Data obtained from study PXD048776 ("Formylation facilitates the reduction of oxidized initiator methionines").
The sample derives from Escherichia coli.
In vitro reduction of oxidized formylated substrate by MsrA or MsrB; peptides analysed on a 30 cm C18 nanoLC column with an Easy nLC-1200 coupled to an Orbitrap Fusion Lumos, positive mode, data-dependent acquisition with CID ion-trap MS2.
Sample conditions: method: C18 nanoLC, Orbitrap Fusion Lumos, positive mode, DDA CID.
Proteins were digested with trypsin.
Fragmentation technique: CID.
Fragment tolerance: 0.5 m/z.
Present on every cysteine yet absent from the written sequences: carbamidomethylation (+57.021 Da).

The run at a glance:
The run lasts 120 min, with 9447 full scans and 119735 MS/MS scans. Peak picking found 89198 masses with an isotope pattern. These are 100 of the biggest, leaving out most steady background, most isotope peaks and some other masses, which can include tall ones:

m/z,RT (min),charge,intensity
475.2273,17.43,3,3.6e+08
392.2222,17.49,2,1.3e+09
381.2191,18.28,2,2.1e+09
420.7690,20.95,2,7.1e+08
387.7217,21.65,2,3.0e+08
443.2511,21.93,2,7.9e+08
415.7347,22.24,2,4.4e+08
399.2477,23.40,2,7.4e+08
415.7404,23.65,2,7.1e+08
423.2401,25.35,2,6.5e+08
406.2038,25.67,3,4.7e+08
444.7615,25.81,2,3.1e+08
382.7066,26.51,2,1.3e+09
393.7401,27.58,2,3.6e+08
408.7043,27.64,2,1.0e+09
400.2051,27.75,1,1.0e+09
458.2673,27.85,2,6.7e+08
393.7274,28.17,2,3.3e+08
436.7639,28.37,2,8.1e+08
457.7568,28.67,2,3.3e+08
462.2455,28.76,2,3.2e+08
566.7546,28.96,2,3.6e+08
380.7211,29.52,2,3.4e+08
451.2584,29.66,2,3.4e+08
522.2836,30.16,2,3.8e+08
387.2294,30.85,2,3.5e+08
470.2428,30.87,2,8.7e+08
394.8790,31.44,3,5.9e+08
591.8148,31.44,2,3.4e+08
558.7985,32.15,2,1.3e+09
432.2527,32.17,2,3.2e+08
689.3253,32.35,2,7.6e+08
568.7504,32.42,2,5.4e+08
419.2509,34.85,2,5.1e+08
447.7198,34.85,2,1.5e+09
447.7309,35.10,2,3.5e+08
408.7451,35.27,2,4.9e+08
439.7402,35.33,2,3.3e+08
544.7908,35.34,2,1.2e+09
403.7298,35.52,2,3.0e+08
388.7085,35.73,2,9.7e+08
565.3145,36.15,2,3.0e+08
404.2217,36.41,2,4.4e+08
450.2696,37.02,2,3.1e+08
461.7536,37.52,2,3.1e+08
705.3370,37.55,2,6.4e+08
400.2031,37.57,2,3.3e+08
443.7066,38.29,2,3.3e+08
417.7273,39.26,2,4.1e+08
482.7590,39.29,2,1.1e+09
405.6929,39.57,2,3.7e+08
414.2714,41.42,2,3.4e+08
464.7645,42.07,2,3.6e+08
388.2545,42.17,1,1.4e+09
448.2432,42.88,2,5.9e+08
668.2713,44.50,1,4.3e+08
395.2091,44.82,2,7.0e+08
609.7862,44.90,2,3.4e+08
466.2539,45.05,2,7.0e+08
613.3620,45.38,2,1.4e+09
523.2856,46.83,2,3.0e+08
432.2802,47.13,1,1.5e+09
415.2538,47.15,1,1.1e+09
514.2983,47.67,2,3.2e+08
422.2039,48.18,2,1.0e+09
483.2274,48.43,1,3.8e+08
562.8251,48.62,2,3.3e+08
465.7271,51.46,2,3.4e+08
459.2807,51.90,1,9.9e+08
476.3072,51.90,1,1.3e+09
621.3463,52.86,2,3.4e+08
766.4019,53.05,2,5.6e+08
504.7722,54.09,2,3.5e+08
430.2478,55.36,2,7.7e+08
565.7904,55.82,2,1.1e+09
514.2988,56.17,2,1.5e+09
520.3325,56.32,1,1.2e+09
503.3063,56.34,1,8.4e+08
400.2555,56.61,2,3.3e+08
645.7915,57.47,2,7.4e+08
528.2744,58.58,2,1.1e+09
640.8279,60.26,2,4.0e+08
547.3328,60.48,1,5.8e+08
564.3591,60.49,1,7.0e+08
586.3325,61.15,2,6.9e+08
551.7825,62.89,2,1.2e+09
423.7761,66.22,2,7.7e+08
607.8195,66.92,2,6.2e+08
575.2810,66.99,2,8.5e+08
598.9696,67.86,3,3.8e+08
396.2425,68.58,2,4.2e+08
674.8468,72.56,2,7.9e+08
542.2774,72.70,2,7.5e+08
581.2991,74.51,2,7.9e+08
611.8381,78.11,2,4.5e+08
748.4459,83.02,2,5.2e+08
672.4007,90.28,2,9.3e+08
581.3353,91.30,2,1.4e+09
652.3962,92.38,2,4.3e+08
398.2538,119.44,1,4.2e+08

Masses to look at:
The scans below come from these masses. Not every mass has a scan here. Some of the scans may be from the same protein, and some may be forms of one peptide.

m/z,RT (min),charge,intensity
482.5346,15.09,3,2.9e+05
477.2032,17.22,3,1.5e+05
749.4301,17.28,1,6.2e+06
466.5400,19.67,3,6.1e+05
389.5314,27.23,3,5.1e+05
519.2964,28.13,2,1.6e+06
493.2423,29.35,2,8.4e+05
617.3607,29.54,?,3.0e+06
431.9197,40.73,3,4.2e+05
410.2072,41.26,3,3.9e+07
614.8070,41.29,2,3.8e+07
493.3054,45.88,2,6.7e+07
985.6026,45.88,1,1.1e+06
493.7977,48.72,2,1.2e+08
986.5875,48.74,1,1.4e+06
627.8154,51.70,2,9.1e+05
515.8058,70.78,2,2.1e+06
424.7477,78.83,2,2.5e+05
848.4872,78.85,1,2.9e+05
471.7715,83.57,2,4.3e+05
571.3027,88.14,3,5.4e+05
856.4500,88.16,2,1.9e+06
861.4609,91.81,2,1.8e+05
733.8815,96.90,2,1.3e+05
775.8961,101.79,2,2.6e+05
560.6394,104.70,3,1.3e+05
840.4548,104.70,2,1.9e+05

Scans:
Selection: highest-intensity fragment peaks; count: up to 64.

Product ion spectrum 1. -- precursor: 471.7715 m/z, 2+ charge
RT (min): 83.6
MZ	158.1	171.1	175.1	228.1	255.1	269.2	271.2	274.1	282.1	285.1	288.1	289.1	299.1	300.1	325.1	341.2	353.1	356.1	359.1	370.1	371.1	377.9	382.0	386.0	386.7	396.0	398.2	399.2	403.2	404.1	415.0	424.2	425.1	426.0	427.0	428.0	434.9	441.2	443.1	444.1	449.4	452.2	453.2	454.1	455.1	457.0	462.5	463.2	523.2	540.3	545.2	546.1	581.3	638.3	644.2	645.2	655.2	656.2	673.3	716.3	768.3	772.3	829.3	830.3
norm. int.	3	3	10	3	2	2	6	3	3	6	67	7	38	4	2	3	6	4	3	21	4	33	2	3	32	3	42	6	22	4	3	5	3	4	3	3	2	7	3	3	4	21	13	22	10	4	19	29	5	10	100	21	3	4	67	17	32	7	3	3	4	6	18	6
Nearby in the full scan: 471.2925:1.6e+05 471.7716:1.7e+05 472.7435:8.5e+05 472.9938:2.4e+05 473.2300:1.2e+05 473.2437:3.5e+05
Peak assignments: y(1) +R = 175.1 | y(2) +L = 288.1 | y(3) +D = 403.2 | y(5) +AA = 545.2 | y(6) +V = 644.2 | y(7) +Q = 772.3 | y(7) 2+ = 386.7 | y(8) +G = 829.3 | b(2) +IG = 171.1 | b(3) +Q = 299.1 | b(4) +V = 398.2 | b(6) +AA = 540.3 | b(7) +D = 655.2 | b(8) +L = 768.3 | y(1)-NH3 = 158.1 | b(3)-NH3 = 282.1 | b(5)-NH3 = 452.2 | b(6)-NH3 = 523.2 | b(7)-NH3 = 638.3 | p-H2O 2+ = 462.5 | b(4) 13C = 399.2 | y(3) 13C = 404.1 | y(5) 13C = 546.1 | y(6) 13C = 645.2 | b(7) 13C = 656.2 | y(8) 13C = 830.3
Best match: IGQVAADLR (prob. 0.99)

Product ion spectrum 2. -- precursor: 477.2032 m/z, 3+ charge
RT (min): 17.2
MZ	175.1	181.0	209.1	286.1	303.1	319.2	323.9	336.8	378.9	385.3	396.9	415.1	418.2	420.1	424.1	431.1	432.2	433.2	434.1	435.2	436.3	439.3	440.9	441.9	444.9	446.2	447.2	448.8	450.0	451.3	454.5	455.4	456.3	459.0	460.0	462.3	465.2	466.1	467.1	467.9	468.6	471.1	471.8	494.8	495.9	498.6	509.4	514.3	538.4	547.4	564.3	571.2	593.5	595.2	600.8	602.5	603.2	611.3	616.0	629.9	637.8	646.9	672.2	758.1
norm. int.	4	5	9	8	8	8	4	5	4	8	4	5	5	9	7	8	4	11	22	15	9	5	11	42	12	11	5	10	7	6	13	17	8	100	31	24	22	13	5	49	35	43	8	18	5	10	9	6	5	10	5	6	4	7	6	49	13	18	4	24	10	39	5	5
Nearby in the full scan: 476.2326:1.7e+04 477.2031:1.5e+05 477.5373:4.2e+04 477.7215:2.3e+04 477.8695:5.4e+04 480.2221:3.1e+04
Peak assignments: y(1) +R = 175.1 | y(2) +Q = 303.1 | y(3) +M = 434.1 | y(4) +H = 571.2 | y(5) +T = 672.2 | y(5) 2+ = 336.8 | y(6) 2+ +M[+31.9898] = 418.2 | y(8) 2+ +EE = 547.4 | y(9) 2+ +Q = 611.3 | y(10) 2+ +A = 646.9 | b(2) +HA = 209.1 | b(5) +QEE = 595.2 | b(8) 2+ +M[+31.9898]TH = 498.6 | b(9) 2+ +M = 564.3 | b(3)-H2O = 319.2
Best match: HAQEEM[+31.9898]THMQR (prob. 0.90)

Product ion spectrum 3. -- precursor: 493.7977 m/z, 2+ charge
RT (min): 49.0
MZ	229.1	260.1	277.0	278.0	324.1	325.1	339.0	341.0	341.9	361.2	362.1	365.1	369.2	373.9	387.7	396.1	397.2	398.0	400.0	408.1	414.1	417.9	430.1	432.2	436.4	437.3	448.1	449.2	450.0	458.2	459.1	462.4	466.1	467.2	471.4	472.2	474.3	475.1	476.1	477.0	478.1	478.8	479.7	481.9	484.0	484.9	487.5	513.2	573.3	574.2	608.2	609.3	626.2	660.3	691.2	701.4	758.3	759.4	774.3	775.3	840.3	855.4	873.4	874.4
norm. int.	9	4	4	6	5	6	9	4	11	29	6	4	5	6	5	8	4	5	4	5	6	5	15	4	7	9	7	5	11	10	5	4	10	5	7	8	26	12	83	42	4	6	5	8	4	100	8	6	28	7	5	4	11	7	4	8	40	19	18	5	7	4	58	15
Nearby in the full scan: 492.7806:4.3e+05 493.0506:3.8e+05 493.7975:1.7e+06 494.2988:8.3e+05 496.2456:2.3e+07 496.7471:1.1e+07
Peak assignments: y(2) +IK = 260.1 | y(3) +T = 361.2 | y(4) +I = 474.3 | y(5) +V = 573.3 | y(6) +Q = 701.4 | y(7) +G = 758.3 | y(8) +N[+0.9840] = 873.4 | y(8) 2+ = 437.3 | b(2) +IN[+0.9840] = 229.1 | b(4) +GQ = 414.1 | b(5) +V = 513.2 | b(6) +I = 626.2 | b(8) +TI = 840.3 | y(8)-H2O = 855.4 | b(4)-H2O = 396.1 | b(6)-H2O = 608.2 | p-H2O 2+ = 484.9 | y(3) 13C = 362.1 | y(5) 13C = 574.2 | y(7) 13C = 759.4 | y(8) 13C = 874.4
Best match: IN[+0.9840]GQVITIK (prob. 0.99)

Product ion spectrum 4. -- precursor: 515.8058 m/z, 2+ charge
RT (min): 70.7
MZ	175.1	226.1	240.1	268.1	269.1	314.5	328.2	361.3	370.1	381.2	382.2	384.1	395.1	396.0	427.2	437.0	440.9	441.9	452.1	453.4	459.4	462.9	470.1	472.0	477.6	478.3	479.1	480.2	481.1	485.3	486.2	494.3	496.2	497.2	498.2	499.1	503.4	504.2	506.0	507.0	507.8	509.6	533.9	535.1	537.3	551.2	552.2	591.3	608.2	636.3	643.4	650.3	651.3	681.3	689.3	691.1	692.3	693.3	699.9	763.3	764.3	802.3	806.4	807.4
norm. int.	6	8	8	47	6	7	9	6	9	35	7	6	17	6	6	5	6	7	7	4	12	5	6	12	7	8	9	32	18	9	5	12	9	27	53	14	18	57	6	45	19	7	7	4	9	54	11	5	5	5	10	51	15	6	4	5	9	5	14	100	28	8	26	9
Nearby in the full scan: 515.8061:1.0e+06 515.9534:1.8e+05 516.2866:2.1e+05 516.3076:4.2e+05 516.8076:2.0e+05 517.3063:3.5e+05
Peak assignments: y(1) +R = 175.1 | y(3) +GY = 395.1 | y(4) +V = 494.3 | y(5) +G = 551.2 | y(6) +V = 650.3 | y(7) +L = 763.3 | b(2) +[+26.0157]-LQ = 268.1 | b(3) +L = 381.2 | b(4) +V = 480.2 | b(5) +G = 537.3 | b(6) +V = 636.3 | a(2) = 240.1 | p-H2O 2+ = 507.0 | y(3) 13C = 396.0 | y(5) 13C = 552.2 | y(6) 13C = 651.3 | y(7) 13C = 764.3
Best match: [+26.0157]-LQLVGVGYR (prob. 0.80)

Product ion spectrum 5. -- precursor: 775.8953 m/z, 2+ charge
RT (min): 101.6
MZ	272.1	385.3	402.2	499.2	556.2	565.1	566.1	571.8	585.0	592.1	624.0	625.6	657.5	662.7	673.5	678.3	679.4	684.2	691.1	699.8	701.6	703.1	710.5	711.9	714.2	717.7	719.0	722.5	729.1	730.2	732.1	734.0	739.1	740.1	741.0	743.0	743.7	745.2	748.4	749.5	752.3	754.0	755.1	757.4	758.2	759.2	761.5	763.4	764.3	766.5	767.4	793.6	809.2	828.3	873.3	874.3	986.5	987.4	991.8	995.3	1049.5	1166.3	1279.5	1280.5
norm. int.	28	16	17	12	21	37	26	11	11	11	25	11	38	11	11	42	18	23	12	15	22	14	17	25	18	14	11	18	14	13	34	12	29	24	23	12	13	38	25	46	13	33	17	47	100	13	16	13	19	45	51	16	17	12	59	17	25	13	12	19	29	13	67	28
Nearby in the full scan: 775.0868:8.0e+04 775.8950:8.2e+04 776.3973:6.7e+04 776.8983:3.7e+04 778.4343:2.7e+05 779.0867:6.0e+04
Peak assignments: y(2) +PR = 272.1 | y(3) +L = 385.3 | y(4) +N = 499.2 | y(5) +G = 556.2 | y(6) +T = 657.5 | y(8) +TD = 873.3 | y(9) +L = 986.5 | b(3) +[+26.0157]-LFD = 402.2 | b(4) +Y = 565.1 | b(5) +L = 678.3 | b(8) +TDT = 995.3 | b(10) +GN = 1166.3 | b(11) +L = 1279.5 | p-H2O 2+ = 766.5 | b(5) 13C = 679.4 | y(8) 13C = 874.3 | y(9) 13C = 987.4 | b(11) 13C = 1280.5
Best match: [+26.0157]-LFDYLTDTGNLPR (prob. 0.90)

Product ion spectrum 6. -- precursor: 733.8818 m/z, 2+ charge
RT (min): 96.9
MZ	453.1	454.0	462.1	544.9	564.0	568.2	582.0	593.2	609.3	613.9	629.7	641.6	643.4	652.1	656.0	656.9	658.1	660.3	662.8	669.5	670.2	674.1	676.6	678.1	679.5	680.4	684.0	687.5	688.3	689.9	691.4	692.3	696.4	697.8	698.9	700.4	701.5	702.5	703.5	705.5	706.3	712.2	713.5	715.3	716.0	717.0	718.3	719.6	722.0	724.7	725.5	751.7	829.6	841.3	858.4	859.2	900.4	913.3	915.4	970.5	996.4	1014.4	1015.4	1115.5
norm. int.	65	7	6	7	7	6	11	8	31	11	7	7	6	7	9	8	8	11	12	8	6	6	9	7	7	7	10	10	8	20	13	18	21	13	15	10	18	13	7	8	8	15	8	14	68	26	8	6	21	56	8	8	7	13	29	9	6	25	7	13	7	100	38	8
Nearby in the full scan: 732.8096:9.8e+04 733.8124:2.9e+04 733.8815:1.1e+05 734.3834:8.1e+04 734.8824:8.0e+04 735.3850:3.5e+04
Peak assignments: y(4) = 453.1 | y(6) +GV = 609.3 | b(8) = 858.4 | b(9) +G = 915.4 | b(10) +V = 1014.4 | b(11) +T = 1115.5 | b(8)-NH3 = 841.3 | b(10)-H2O = 996.4 | p-H2O 2+ = 724.7 | y(4) 13C = 454.0 | b(8) 13C = 859.2 | b(10) 13C = 1015.4
Best match: ALLNSM[+15.9949]VIGVTEGF (prob. 0.35)

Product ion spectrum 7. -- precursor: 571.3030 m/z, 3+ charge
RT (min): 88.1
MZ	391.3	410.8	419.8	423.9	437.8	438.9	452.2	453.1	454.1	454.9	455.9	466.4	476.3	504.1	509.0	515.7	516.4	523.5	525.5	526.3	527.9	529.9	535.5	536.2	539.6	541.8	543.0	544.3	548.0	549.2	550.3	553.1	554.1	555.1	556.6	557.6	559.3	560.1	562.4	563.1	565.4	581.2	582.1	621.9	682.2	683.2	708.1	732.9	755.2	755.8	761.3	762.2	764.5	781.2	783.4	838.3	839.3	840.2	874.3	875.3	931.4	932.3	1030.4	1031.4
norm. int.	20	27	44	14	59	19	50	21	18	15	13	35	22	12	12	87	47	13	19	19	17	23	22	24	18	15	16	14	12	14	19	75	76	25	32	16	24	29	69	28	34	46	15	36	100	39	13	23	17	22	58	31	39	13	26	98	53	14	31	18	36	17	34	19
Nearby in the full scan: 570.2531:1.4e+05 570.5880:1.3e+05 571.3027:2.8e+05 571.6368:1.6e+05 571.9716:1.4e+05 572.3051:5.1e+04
Peak assignments: y(4) = 452.2 | y(5) +E = 581.2 | y(6) +T = 682.2 | y(7) +V = 781.2 | y(7) 2+ = 391.3 | y(8) +G = 838.3 | y(8) 2+ = 419.8 | y(9) 2+ +I = 476.3 | y(14) 2+ = 764.5 | b(7) = 761.3 | b(8) +I = 874.3 | b(8) 2+ = 437.8 | b(9) +G = 931.4 | b(9) 2+ = 466.4 | b(10) +V = 1030.4 | b(10) 2+ = 515.7 | b(14) 2+ = 732.9 | b(15) 2+ +T = 783.4 | b(12)-H2O 2+ = 621.9 | p-H2O 3+ = 565.4 | y(4) 13C = 453.1 | y(5) 13C = 582.1 | y(6) 13C = 683.2 | b(7) 13C = 762.2 | y(8) 13C = 839.3 | b(8) 13C = 875.3 | b(9) 13C = 932.3 | b(10) 13C = 1031.4
Best match: ALLNSM[+31.9898]VIGVTEGFTK (prob. 0.85)

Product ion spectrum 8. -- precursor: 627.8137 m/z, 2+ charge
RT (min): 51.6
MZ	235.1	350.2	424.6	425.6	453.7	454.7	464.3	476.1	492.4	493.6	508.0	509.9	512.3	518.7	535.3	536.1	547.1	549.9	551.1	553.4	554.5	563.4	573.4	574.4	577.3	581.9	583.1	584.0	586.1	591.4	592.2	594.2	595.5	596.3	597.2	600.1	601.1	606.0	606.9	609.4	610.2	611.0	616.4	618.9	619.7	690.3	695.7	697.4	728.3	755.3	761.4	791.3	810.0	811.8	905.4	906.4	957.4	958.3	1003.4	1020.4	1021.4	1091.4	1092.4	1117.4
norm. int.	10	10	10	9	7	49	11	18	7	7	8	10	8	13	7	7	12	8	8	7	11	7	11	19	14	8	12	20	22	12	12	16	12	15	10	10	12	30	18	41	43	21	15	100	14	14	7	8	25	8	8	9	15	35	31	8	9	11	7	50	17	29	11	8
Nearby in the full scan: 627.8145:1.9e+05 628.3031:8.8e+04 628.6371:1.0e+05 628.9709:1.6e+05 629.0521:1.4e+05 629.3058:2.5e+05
Peak assignments: y(4) = 476.1 | y(5) +T = 577.3 | y(6) +L = 690.3 | y(7) +T = 791.3 | y(8) +N = 905.4 | y(8) 2+ = 453.7 | y(9) +D = 1020.4 | y(10) +A = 1091.4 | b(2) +[+26.0157]-HA = 235.1 | b(3) +D = 350.2 | y(9)-NH3 = 1003.4 | b(5)-H2O = 547.1 | p-H2O 2+ = 618.9 | y(8) 13C = 906.4 | y(9) 13C = 1021.4 | y(10) 13C = 1092.4
Best match: [+26.0157]-HADNTLTFGPR (prob. 0.85)

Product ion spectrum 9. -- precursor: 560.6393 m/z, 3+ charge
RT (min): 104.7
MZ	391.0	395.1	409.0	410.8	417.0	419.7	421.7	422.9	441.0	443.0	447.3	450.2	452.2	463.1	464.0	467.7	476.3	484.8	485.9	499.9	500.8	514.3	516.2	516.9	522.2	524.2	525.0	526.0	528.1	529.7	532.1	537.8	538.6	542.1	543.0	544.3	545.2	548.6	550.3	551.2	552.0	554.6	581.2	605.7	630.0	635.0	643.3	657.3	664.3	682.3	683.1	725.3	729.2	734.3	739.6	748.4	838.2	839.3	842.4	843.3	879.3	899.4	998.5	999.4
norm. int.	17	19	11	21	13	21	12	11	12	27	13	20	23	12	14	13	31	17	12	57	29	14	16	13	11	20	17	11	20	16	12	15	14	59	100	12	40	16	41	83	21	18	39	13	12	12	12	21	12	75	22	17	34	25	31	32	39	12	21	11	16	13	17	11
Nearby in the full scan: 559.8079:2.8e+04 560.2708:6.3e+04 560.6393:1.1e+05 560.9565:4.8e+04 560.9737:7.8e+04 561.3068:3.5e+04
Compared with scan 7, this peptide measures about 31.99 Da lighter. Recurring here: scan 7's y(4), y(5), y(6), y(8), y(8) 2+ and y(9) 2+. Shifted by that mass, divided by the ion's charge: scan 7's b(7) to 729.2, b(8) to 842.4, b(8) 2+ to 421.7, b(9) to 899.4, b(9) 2+ to 450.2.
Peak assignments: y(3) +FTK = 395.1 | y(4) +G = 452.2 | y(5) +E = 581.2 | y(6) +T = 682.3 | y(8) +GV = 838.2 | y(8) 2+ = 419.7 | y(9) 2+ +I = 476.3 | y(14) 2+ = 748.4 | b(7) = 729.2 | b(8) +I = 842.4 | b(8) 2+ = 421.7 | b(9) +G = 899.4 | b(9) 2+ = 450.2 | b(10) +V = 998.5 | b(10) 2+ = 499.9 | b(11) 2+ +T = 550.3 | b(13) 2+ +EG = 643.3 | y(6)-H2O = 664.3 | y(6) 13C = 683.1 | y(8) 13C = 839.3 | b(8) 13C = 843.3 | b(10) 13C = 999.4
Best match: ALLNSMVIGVTEGFTK (prob. 0.99)

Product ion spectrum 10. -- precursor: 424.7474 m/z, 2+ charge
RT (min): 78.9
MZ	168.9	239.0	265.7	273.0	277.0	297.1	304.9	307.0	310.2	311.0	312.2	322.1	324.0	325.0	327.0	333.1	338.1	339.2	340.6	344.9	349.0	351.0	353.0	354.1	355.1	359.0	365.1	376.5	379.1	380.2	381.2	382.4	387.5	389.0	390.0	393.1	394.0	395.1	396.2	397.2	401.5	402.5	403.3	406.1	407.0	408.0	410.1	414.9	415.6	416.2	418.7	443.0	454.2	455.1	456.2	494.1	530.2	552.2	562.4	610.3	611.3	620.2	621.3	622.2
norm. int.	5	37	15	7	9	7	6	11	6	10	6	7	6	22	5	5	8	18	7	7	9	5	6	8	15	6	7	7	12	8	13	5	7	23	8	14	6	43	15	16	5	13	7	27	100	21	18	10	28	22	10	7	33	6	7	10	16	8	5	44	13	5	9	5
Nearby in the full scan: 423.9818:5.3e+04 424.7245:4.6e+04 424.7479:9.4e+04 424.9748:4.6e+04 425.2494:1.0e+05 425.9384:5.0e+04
Peak assignments: y(2) +GY = 239.0 | y(4) +GV = 395.1 | y(5) +V = 494.1 | b(3) +LQL = 355.1 | b(4) +V = 454.2 | b(6) +GV = 610.3 | p-H2O 2+ = 415.6 | y(4) 13C = 396.2 | b(4) 13C = 455.1 | b(6) 13C = 611.3
Best match: LQLVGVGY (prob. 0.90)

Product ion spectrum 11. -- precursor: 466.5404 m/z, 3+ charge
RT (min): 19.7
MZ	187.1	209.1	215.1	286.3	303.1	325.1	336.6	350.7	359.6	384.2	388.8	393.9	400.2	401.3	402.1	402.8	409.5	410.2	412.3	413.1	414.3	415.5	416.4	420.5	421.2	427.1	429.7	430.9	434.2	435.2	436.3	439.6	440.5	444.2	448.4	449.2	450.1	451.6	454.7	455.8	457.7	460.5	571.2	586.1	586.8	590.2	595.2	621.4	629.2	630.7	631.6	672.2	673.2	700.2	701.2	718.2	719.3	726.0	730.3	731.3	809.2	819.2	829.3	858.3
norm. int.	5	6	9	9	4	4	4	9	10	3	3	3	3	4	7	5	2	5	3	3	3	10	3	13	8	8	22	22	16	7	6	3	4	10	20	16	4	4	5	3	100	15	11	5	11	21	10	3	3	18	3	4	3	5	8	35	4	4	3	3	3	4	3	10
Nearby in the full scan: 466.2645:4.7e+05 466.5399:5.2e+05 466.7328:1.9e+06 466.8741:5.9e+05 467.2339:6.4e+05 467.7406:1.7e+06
Against scan 2, the neutral mass is about 31.99 Da lighter. The peaks in common include scan 2's b(2), y(2), y(3), y(4) and y(5). Moved by the same mass, divided by the ion's charge: that scan's y(10) 2+ to 630.7.
Peak assignments: y(2) +QR = 303.1 | y(3) +M = 434.2 | y(4) +H = 571.2 | y(5) +T = 672.2 | y(10) 2+ = 630.7 | b(2) +HA = 209.1 | b(7) 2+ = 414.3 | y(7)-H2O 2+ = 457.7 | y(4) 2+ or y(2)-NH3 = 286.3 | b(5) or y(9) 2+ = 595.2 | p-H2O 3+ = 460.5 | y(3) 13C = 435.2
Best match: HAQEEMTHMQR (prob. 0.99)

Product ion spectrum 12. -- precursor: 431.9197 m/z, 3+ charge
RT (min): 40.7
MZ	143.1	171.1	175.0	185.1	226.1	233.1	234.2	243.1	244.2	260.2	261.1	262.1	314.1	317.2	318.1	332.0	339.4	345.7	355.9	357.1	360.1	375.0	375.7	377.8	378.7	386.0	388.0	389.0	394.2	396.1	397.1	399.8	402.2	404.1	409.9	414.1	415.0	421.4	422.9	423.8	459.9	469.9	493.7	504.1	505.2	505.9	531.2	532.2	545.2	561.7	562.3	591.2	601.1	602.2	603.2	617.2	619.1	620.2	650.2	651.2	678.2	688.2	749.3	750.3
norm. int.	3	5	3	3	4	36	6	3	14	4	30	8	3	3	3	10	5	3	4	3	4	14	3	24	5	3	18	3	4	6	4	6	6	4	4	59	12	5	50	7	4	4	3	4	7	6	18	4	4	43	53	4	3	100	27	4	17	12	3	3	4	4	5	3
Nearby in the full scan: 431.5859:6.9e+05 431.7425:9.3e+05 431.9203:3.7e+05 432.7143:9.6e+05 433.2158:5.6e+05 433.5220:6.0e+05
Peak assignments: y(1) +R = 175.0 | y(12) 2+ = 561.7 | b(2) +AV = 171.1 | b(7) 2+ = 332.0 | y(2)-H2O = 244.2 | y(12) 3+ or y(3) = 375.0
Best match: AVIAIHGGAGAISR as its M+1 isotope (prob. 0.99)

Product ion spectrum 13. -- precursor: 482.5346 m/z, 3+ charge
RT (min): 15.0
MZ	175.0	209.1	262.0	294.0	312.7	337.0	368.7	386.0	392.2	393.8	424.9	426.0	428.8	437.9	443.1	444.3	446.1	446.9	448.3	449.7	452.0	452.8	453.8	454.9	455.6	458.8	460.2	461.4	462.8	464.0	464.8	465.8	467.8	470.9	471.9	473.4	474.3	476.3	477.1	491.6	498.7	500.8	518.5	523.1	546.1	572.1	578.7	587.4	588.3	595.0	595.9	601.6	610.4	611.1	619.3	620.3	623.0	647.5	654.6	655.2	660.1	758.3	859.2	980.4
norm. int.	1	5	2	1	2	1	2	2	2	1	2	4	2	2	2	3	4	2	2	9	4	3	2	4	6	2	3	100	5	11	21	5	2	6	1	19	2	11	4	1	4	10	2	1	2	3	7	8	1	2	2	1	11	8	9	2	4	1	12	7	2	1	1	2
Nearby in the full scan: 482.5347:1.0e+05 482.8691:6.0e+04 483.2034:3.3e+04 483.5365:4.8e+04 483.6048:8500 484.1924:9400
Relative to scan 2, the neutral mass is about 15.99 Da heavier. Recurring here: scan 2's b(2) and b(8) 2+. Shifted by that mass, divided by the ion's charge: that scan's b(9) 2+ to 572.1, y(4) to 587.4, y(9) 2+ to 619.3, y(10) 2+ to 654.6.
Peak assignments: y(4) = 587.4 | y(9) 2+ = 619.3 | y(10) 2+ +A = 654.6 | b(2) +HA = 209.1 | b(8) 2+ = 498.7 | b(9) 2+ +M[+15.9949] = 572.1 | y(9)-H2O 2+ = 610.4 | b(4)-H2O = 448.3 | y(4) 13C = 588.3
Best match: HAQEEM[+31.9898]THM[+15.9949]QR (prob. 0.90)

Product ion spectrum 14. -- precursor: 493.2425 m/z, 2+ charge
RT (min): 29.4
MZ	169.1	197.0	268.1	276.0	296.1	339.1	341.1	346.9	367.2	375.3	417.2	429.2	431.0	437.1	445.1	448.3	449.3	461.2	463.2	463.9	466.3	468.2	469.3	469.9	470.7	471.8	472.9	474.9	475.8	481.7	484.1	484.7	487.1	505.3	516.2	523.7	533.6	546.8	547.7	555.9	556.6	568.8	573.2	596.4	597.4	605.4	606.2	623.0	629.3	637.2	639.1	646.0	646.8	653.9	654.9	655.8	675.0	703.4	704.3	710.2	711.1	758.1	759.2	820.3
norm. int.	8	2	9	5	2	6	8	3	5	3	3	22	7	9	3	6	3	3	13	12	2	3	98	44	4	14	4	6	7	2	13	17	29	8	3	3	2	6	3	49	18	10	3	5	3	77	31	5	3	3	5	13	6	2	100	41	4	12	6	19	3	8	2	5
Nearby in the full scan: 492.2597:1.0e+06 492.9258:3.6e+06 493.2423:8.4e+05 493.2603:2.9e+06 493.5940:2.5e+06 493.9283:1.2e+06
Peak assignments: y(4) = 445.1 | y(5) +A = 516.2 | y(6) +L = 629.3 | y(8) 2+ +NE = 437.1 | b(8) = 820.3 | b(3)-H2O = 339.1 | p-H2O 2+ = 484.1
Best match: INELAHAAM[+15.9949] (prob. 0.60)

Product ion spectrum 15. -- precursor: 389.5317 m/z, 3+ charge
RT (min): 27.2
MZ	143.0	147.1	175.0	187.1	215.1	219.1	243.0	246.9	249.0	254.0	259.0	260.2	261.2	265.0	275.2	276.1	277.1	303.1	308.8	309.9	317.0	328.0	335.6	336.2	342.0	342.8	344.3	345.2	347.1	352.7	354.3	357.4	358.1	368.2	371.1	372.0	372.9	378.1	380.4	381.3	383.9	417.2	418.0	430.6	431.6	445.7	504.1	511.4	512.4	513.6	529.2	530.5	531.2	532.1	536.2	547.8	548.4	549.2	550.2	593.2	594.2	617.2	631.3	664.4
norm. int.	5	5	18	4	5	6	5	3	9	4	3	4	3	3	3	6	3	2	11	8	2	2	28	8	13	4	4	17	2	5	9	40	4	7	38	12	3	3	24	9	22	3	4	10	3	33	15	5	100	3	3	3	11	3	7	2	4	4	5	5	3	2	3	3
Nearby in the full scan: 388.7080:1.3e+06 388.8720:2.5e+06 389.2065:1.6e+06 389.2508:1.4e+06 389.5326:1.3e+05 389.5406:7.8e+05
Peak assignments: y(1) +K = 147.1 | y(2) +E = 276.1 | y(4) +M[+15.9949]I = 536.2 | y(7) 2+ +KPE = 445.7 | y(8) 3+ +L = 335.6 | b(5) = 631.3 | a(2) = 249.0 | p-H2O 3+ = 383.9
Best match: M[+31.9898]LKPEM[+15.9949]IEK (prob. 0.90)

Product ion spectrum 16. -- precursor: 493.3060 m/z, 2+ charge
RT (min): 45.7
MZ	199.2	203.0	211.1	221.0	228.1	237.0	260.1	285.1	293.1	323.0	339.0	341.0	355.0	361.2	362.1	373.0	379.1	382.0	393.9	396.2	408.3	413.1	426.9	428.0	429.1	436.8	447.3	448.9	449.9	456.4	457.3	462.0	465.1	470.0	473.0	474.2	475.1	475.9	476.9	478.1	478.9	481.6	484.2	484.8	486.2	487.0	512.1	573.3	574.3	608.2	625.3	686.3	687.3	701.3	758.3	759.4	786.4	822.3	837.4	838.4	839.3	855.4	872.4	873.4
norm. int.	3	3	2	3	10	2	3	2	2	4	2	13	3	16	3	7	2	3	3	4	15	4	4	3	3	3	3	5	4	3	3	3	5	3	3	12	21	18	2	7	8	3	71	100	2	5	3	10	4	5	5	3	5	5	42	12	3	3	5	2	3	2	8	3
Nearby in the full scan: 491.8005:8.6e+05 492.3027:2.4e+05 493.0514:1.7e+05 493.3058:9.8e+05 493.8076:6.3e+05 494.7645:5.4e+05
Against scan 3, the neutral mass is about 0.98 Da lighter. Shared peaks include that scan's y(2), y(3), y(4), y(5), y(6) and y(7).
Peak assignments: y(2) +IK = 260.1 | y(3) +T = 361.2 | y(4) +I = 474.2 | y(5) +V = 573.3 | y(6) +Q = 701.3 | y(7) +G = 758.3 | y(8) +N = 872.4 | b(2) +IN = 228.1 | b(3) +G = 285.1 | b(4) +Q = 413.1 | b(5) +V = 512.1 | b(6) +I = 625.3 | b(8) +TI = 839.3 | y(8)-NH3 = 855.4 | b(2)-NH3 = 211.1 | b(4)-NH3 = 396.2 | b(6)-NH3 = 608.2 | p-H2O 2+ = 484.2 | y(3) 13C = 362.1 | y(5) 13C = 574.3 | y(7) 13C = 759.4 | y(8) 13C = 873.4
Best match: INGQVITIK (prob. 0.99)

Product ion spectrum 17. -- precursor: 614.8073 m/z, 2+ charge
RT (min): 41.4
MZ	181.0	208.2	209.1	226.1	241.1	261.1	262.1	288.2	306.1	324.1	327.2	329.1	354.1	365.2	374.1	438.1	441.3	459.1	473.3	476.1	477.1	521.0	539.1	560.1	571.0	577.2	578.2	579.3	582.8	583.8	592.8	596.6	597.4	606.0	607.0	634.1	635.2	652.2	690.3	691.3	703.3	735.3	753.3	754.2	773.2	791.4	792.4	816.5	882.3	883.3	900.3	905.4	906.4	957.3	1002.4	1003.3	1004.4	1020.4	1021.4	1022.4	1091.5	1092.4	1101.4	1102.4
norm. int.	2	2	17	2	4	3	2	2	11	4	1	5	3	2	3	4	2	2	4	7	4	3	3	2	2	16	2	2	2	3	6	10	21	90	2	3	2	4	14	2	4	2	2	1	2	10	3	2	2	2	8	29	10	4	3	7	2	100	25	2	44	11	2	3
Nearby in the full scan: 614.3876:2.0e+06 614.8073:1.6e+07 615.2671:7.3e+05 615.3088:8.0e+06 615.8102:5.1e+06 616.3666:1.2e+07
Compared with scan 8, this peptide measures about 26.01 Da lighter. Shared peaks include scan 8's y(4), y(5), y(6), y(7), y(8), y(9) and y(10). Shifted by that mass: that scan's b(2) to 209.1, b(3) to 324.1.
Peak assignments: y(3) +GPR = 329.1 | y(4) +F = 476.1 | y(5) +T = 577.2 | y(6) +L = 690.3 | y(7) +T = 791.4 | y(8) +N = 905.4 | y(9) +D = 1020.4 | y(10) +A = 1091.5 | b(2) +HA = 209.1 | b(3) +D = 324.1 | b(4) +N = 438.1 | b(5) +T = 539.1 | b(6) +L = 652.2 | b(7) +T = 753.3 | b(8) +F = 900.3 | b(9) +G = 957.3 | y(9)-H2O = 1002.4 | y(9)-NH3 = 1003.3 | b(3)-H2O = 306.1 | b(5)-H2O = 521.0 | b(6)-H2O = 634.1 | p-H2O 2+ = 606.0 | y(5) 13C = 578.2 | y(6) 13C = 691.3 | y(7) 13C = 792.4 | y(8) 13C = 906.4 | y(9)-NH3 13C = 1004.4 | y(9) 13C = 1021.4 | y(10) 13C = 1092.4
Best match: HADNTLTFGPR (prob. 0.99)

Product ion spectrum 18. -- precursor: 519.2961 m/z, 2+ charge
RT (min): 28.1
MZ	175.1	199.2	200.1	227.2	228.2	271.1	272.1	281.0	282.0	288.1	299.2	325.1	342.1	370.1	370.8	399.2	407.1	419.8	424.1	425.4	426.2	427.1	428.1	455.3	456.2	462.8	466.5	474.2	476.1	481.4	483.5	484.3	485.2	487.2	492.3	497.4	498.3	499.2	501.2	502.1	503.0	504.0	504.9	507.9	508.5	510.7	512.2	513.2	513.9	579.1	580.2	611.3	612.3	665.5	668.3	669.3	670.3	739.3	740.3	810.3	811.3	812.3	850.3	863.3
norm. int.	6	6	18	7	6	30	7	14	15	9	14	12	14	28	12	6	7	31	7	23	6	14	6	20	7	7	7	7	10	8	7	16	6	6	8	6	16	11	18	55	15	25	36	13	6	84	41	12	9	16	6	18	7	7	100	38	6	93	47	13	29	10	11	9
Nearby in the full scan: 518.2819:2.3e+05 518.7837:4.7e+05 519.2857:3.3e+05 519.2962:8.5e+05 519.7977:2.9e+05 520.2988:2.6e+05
Peak assignments: y(1) +R = 175.1 | y(2) +L = 288.1 | y(4) +SH = 512.2 | y(5) +V = 611.3 | y(6) +G = 668.3 | y(7) +A = 739.3 | y(8) 2+ +V = 419.8 | y(9) 2+ +A = 455.3 | b(3) +AGA = 200.1 | b(4) +V = 299.2 | b(5) +A = 370.1 | b(6) +G = 427.1 | b(10) = 863.3 | y(3)-H2O = 407.1 | b(4)-H2O = 281.0 | a(5) = 342.1 | a(6) = 399.2 | a(4) or y(2)-NH3 = 271.1 | y(4) 13C = 513.2 | y(5) 13C = 612.3 | y(6) 13C = 669.3 | y(7) 13C = 740.3
Best match: AGAVAGVSHLR (prob. 0.99)

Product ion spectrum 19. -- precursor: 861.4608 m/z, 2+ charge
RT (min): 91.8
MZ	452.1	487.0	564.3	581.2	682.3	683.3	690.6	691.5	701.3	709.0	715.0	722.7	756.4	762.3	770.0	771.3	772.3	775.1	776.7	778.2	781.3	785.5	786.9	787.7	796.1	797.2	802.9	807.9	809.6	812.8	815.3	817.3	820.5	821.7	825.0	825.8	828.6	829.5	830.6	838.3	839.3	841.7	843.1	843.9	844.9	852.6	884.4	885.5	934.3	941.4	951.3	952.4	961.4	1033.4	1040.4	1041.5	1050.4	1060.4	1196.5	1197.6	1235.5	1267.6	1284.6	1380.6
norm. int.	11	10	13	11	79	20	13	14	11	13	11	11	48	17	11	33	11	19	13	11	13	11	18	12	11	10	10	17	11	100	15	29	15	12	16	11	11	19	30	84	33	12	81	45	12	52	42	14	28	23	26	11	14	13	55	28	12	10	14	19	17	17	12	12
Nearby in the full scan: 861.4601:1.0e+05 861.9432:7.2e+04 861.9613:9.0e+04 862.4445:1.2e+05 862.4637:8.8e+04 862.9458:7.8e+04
Against scan 9, the neutral mass is about 42.01 Da heavier. Shared peaks include that scan's y(4), y(5), y(6) and y(8). Shifted by that mass: that scan's b(7) to 771.3, b(8) to 884.4, b(9) to 941.4, b(10) to 1040.4.
Peak assignments: y(4) = 452.1 | y(5) +E = 581.2 | y(6) +T = 682.3 | y(7) +V = 781.3 | y(8) +G = 838.3 | y(9) +I = 951.3 | y(10) +V = 1050.4 | y(11) +M[+15.9949] = 1197.6 | y(12) +S = 1284.6 | y(14) 2+ +LN = 756.4 | y(15) 2+ +L = 812.8 | b(7) = 771.3 | b(8) +I = 884.4 | b(9) +G = 941.4 | b(10) +V = 1040.4 | y(9)-NH3 = 934.3 | y(10)-NH3 = 1033.4 | y(12)-NH3 = 1267.6 | p-H2O 2+ = 852.6 | y(6) 13C = 683.3 | b(7) 13C = 772.3 | y(8) 13C = 839.3 | b(8) 13C = 885.5 | y(9) 13C = 952.4 | b(10) 13C = 1041.5
Best match: [+26.0157]-ALLNSM[+15.9949]VIGVTEGFTK (prob. 0.80)

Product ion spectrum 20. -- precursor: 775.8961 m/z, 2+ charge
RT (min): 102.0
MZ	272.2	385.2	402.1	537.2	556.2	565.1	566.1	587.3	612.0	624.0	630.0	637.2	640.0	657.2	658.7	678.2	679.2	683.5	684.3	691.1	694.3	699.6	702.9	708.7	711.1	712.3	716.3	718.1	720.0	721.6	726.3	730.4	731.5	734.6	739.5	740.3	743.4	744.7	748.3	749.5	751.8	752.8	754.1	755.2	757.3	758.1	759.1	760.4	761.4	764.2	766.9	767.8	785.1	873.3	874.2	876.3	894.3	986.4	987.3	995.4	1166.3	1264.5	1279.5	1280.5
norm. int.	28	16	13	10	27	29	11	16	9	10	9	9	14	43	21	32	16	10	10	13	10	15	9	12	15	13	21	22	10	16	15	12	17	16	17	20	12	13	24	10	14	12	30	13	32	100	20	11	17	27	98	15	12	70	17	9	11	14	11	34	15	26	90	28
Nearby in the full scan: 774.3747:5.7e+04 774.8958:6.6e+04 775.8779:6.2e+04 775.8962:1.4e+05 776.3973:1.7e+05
Same precursor as scan 5 and at about the same time. Recurring here: that scan's b(10), b(11), y(2), y(3), y(5), y(6), y(8) and y(9).
Peak assignments: y(2) +PR = 272.2 | y(3) +L = 385.2 | y(5) +GN = 556.2 | y(6) +T = 657.2 | y(8) +TD = 873.3 | y(9) +L = 986.4 | y(11) +DY = 1264.5 | b(3) +[+26.0157]-LFD = 402.1 | b(4) +Y = 565.1 | b(5) +L = 678.2 | b(7) +TD = 894.3 | b(8) +T = 995.4 | b(10) +GN = 1166.3 | b(11) +L = 1279.5 | b(6)-H2O = 761.4 | b(7)-H2O = 876.3 | a(4) = 537.2 | p-H2O 2+ = 766.9 | b(4) 13C = 566.1 | b(5) 13C = 679.2 | y(8) 13C = 874.2 | y(9) 13C = 987.3 | b(11) 13C = 1280.5
Best match: [+26.0157]-LFDYLTDTGNLPR (prob. 0.90)

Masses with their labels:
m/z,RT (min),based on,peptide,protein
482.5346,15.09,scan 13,HAQEEM[+31.9898]THM[+15.9949]QR,ftnA
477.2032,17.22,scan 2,HAQEEM[+31.9898]THMQR,ftnA
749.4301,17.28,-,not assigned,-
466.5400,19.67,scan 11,HAQEEMTHMQR,ftnA
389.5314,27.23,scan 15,M[+31.9898]LKPEM[+15.9949]IEK,ftnA
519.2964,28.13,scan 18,AGAVAGVSHLR,iaaA
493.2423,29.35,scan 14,INELAHAAM[+15.9949] (uncertain),"ftnA, if the peptide is right"
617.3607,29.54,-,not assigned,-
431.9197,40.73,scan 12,AVIAIHGGAGAISR as its M+1 isotope,iaaA
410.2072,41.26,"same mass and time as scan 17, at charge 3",HADNTLTFGPR,rplF
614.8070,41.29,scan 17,HADNTLTFGPR,rplF
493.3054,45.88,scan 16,INGQVITIK,rplF
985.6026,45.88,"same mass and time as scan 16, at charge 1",INGQVITIK,rplF
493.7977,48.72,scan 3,IN[+0.9840]GQVITIK,rplF
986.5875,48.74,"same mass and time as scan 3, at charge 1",IN[+0.9840]GQVITIK,rplF
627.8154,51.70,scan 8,[+26.0157]-HADNTLTFGPR,rplF
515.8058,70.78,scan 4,[+26.0157]-LQLVGVGYR (uncertain),"rplF, if the peptide is right"
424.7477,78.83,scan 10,LQLVGVGY,rplF
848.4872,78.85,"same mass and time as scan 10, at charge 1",LQLVGVGY,rplF
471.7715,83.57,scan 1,IGQVAADLR,rplF
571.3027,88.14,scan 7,ALLNSM[+31.9898]VIGVTEGFTK,rplF
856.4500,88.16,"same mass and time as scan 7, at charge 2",ALLNSM[+31.9898]VIGVTEGFTK,rplF
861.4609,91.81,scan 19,[+26.0157]-ALLNSM[+15.9949]VIGVTEGFTK (uncertain),"rplF, if the peptide is right"
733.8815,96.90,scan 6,ALLNSM[+15.9949]VIGVTEGF (only a guess),"rplF, if the peptide is right"
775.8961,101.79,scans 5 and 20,[+26.0157]-LFDYLTDTGNLPR,ftnA
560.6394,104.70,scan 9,ALLNSMVIGVTEGFTK,rplF
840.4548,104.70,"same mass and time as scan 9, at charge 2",ALLNSMVIGVTEGFTK,rplF

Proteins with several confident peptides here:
- Scans 1, 3, 7, 8, 9, 10, 16 and 17: 5 peptides of Large ribosomal subunit protein uL6 (rplF, P0AG57). These scans cover residues 19-27, 45-55, 70-85, 87-94 and 141-149 of its 177 residues. Scans 4, 6 and 19 may belong here too.
- Scans 2, 5, 11, 13, 15 and 20: 3 peptides of Bacterial non-heme ferritin (ftnA, P0A9A0). These scans cover residues 1-9 and 46-69 of its 165 residues. Scan 14 may belong here too.
- Scans 12 and 18: 2 peptides of Isoaspartyl peptidase (iaaA, P37595). These scans cover residues 4-17 and 94-104 of its 321 residues.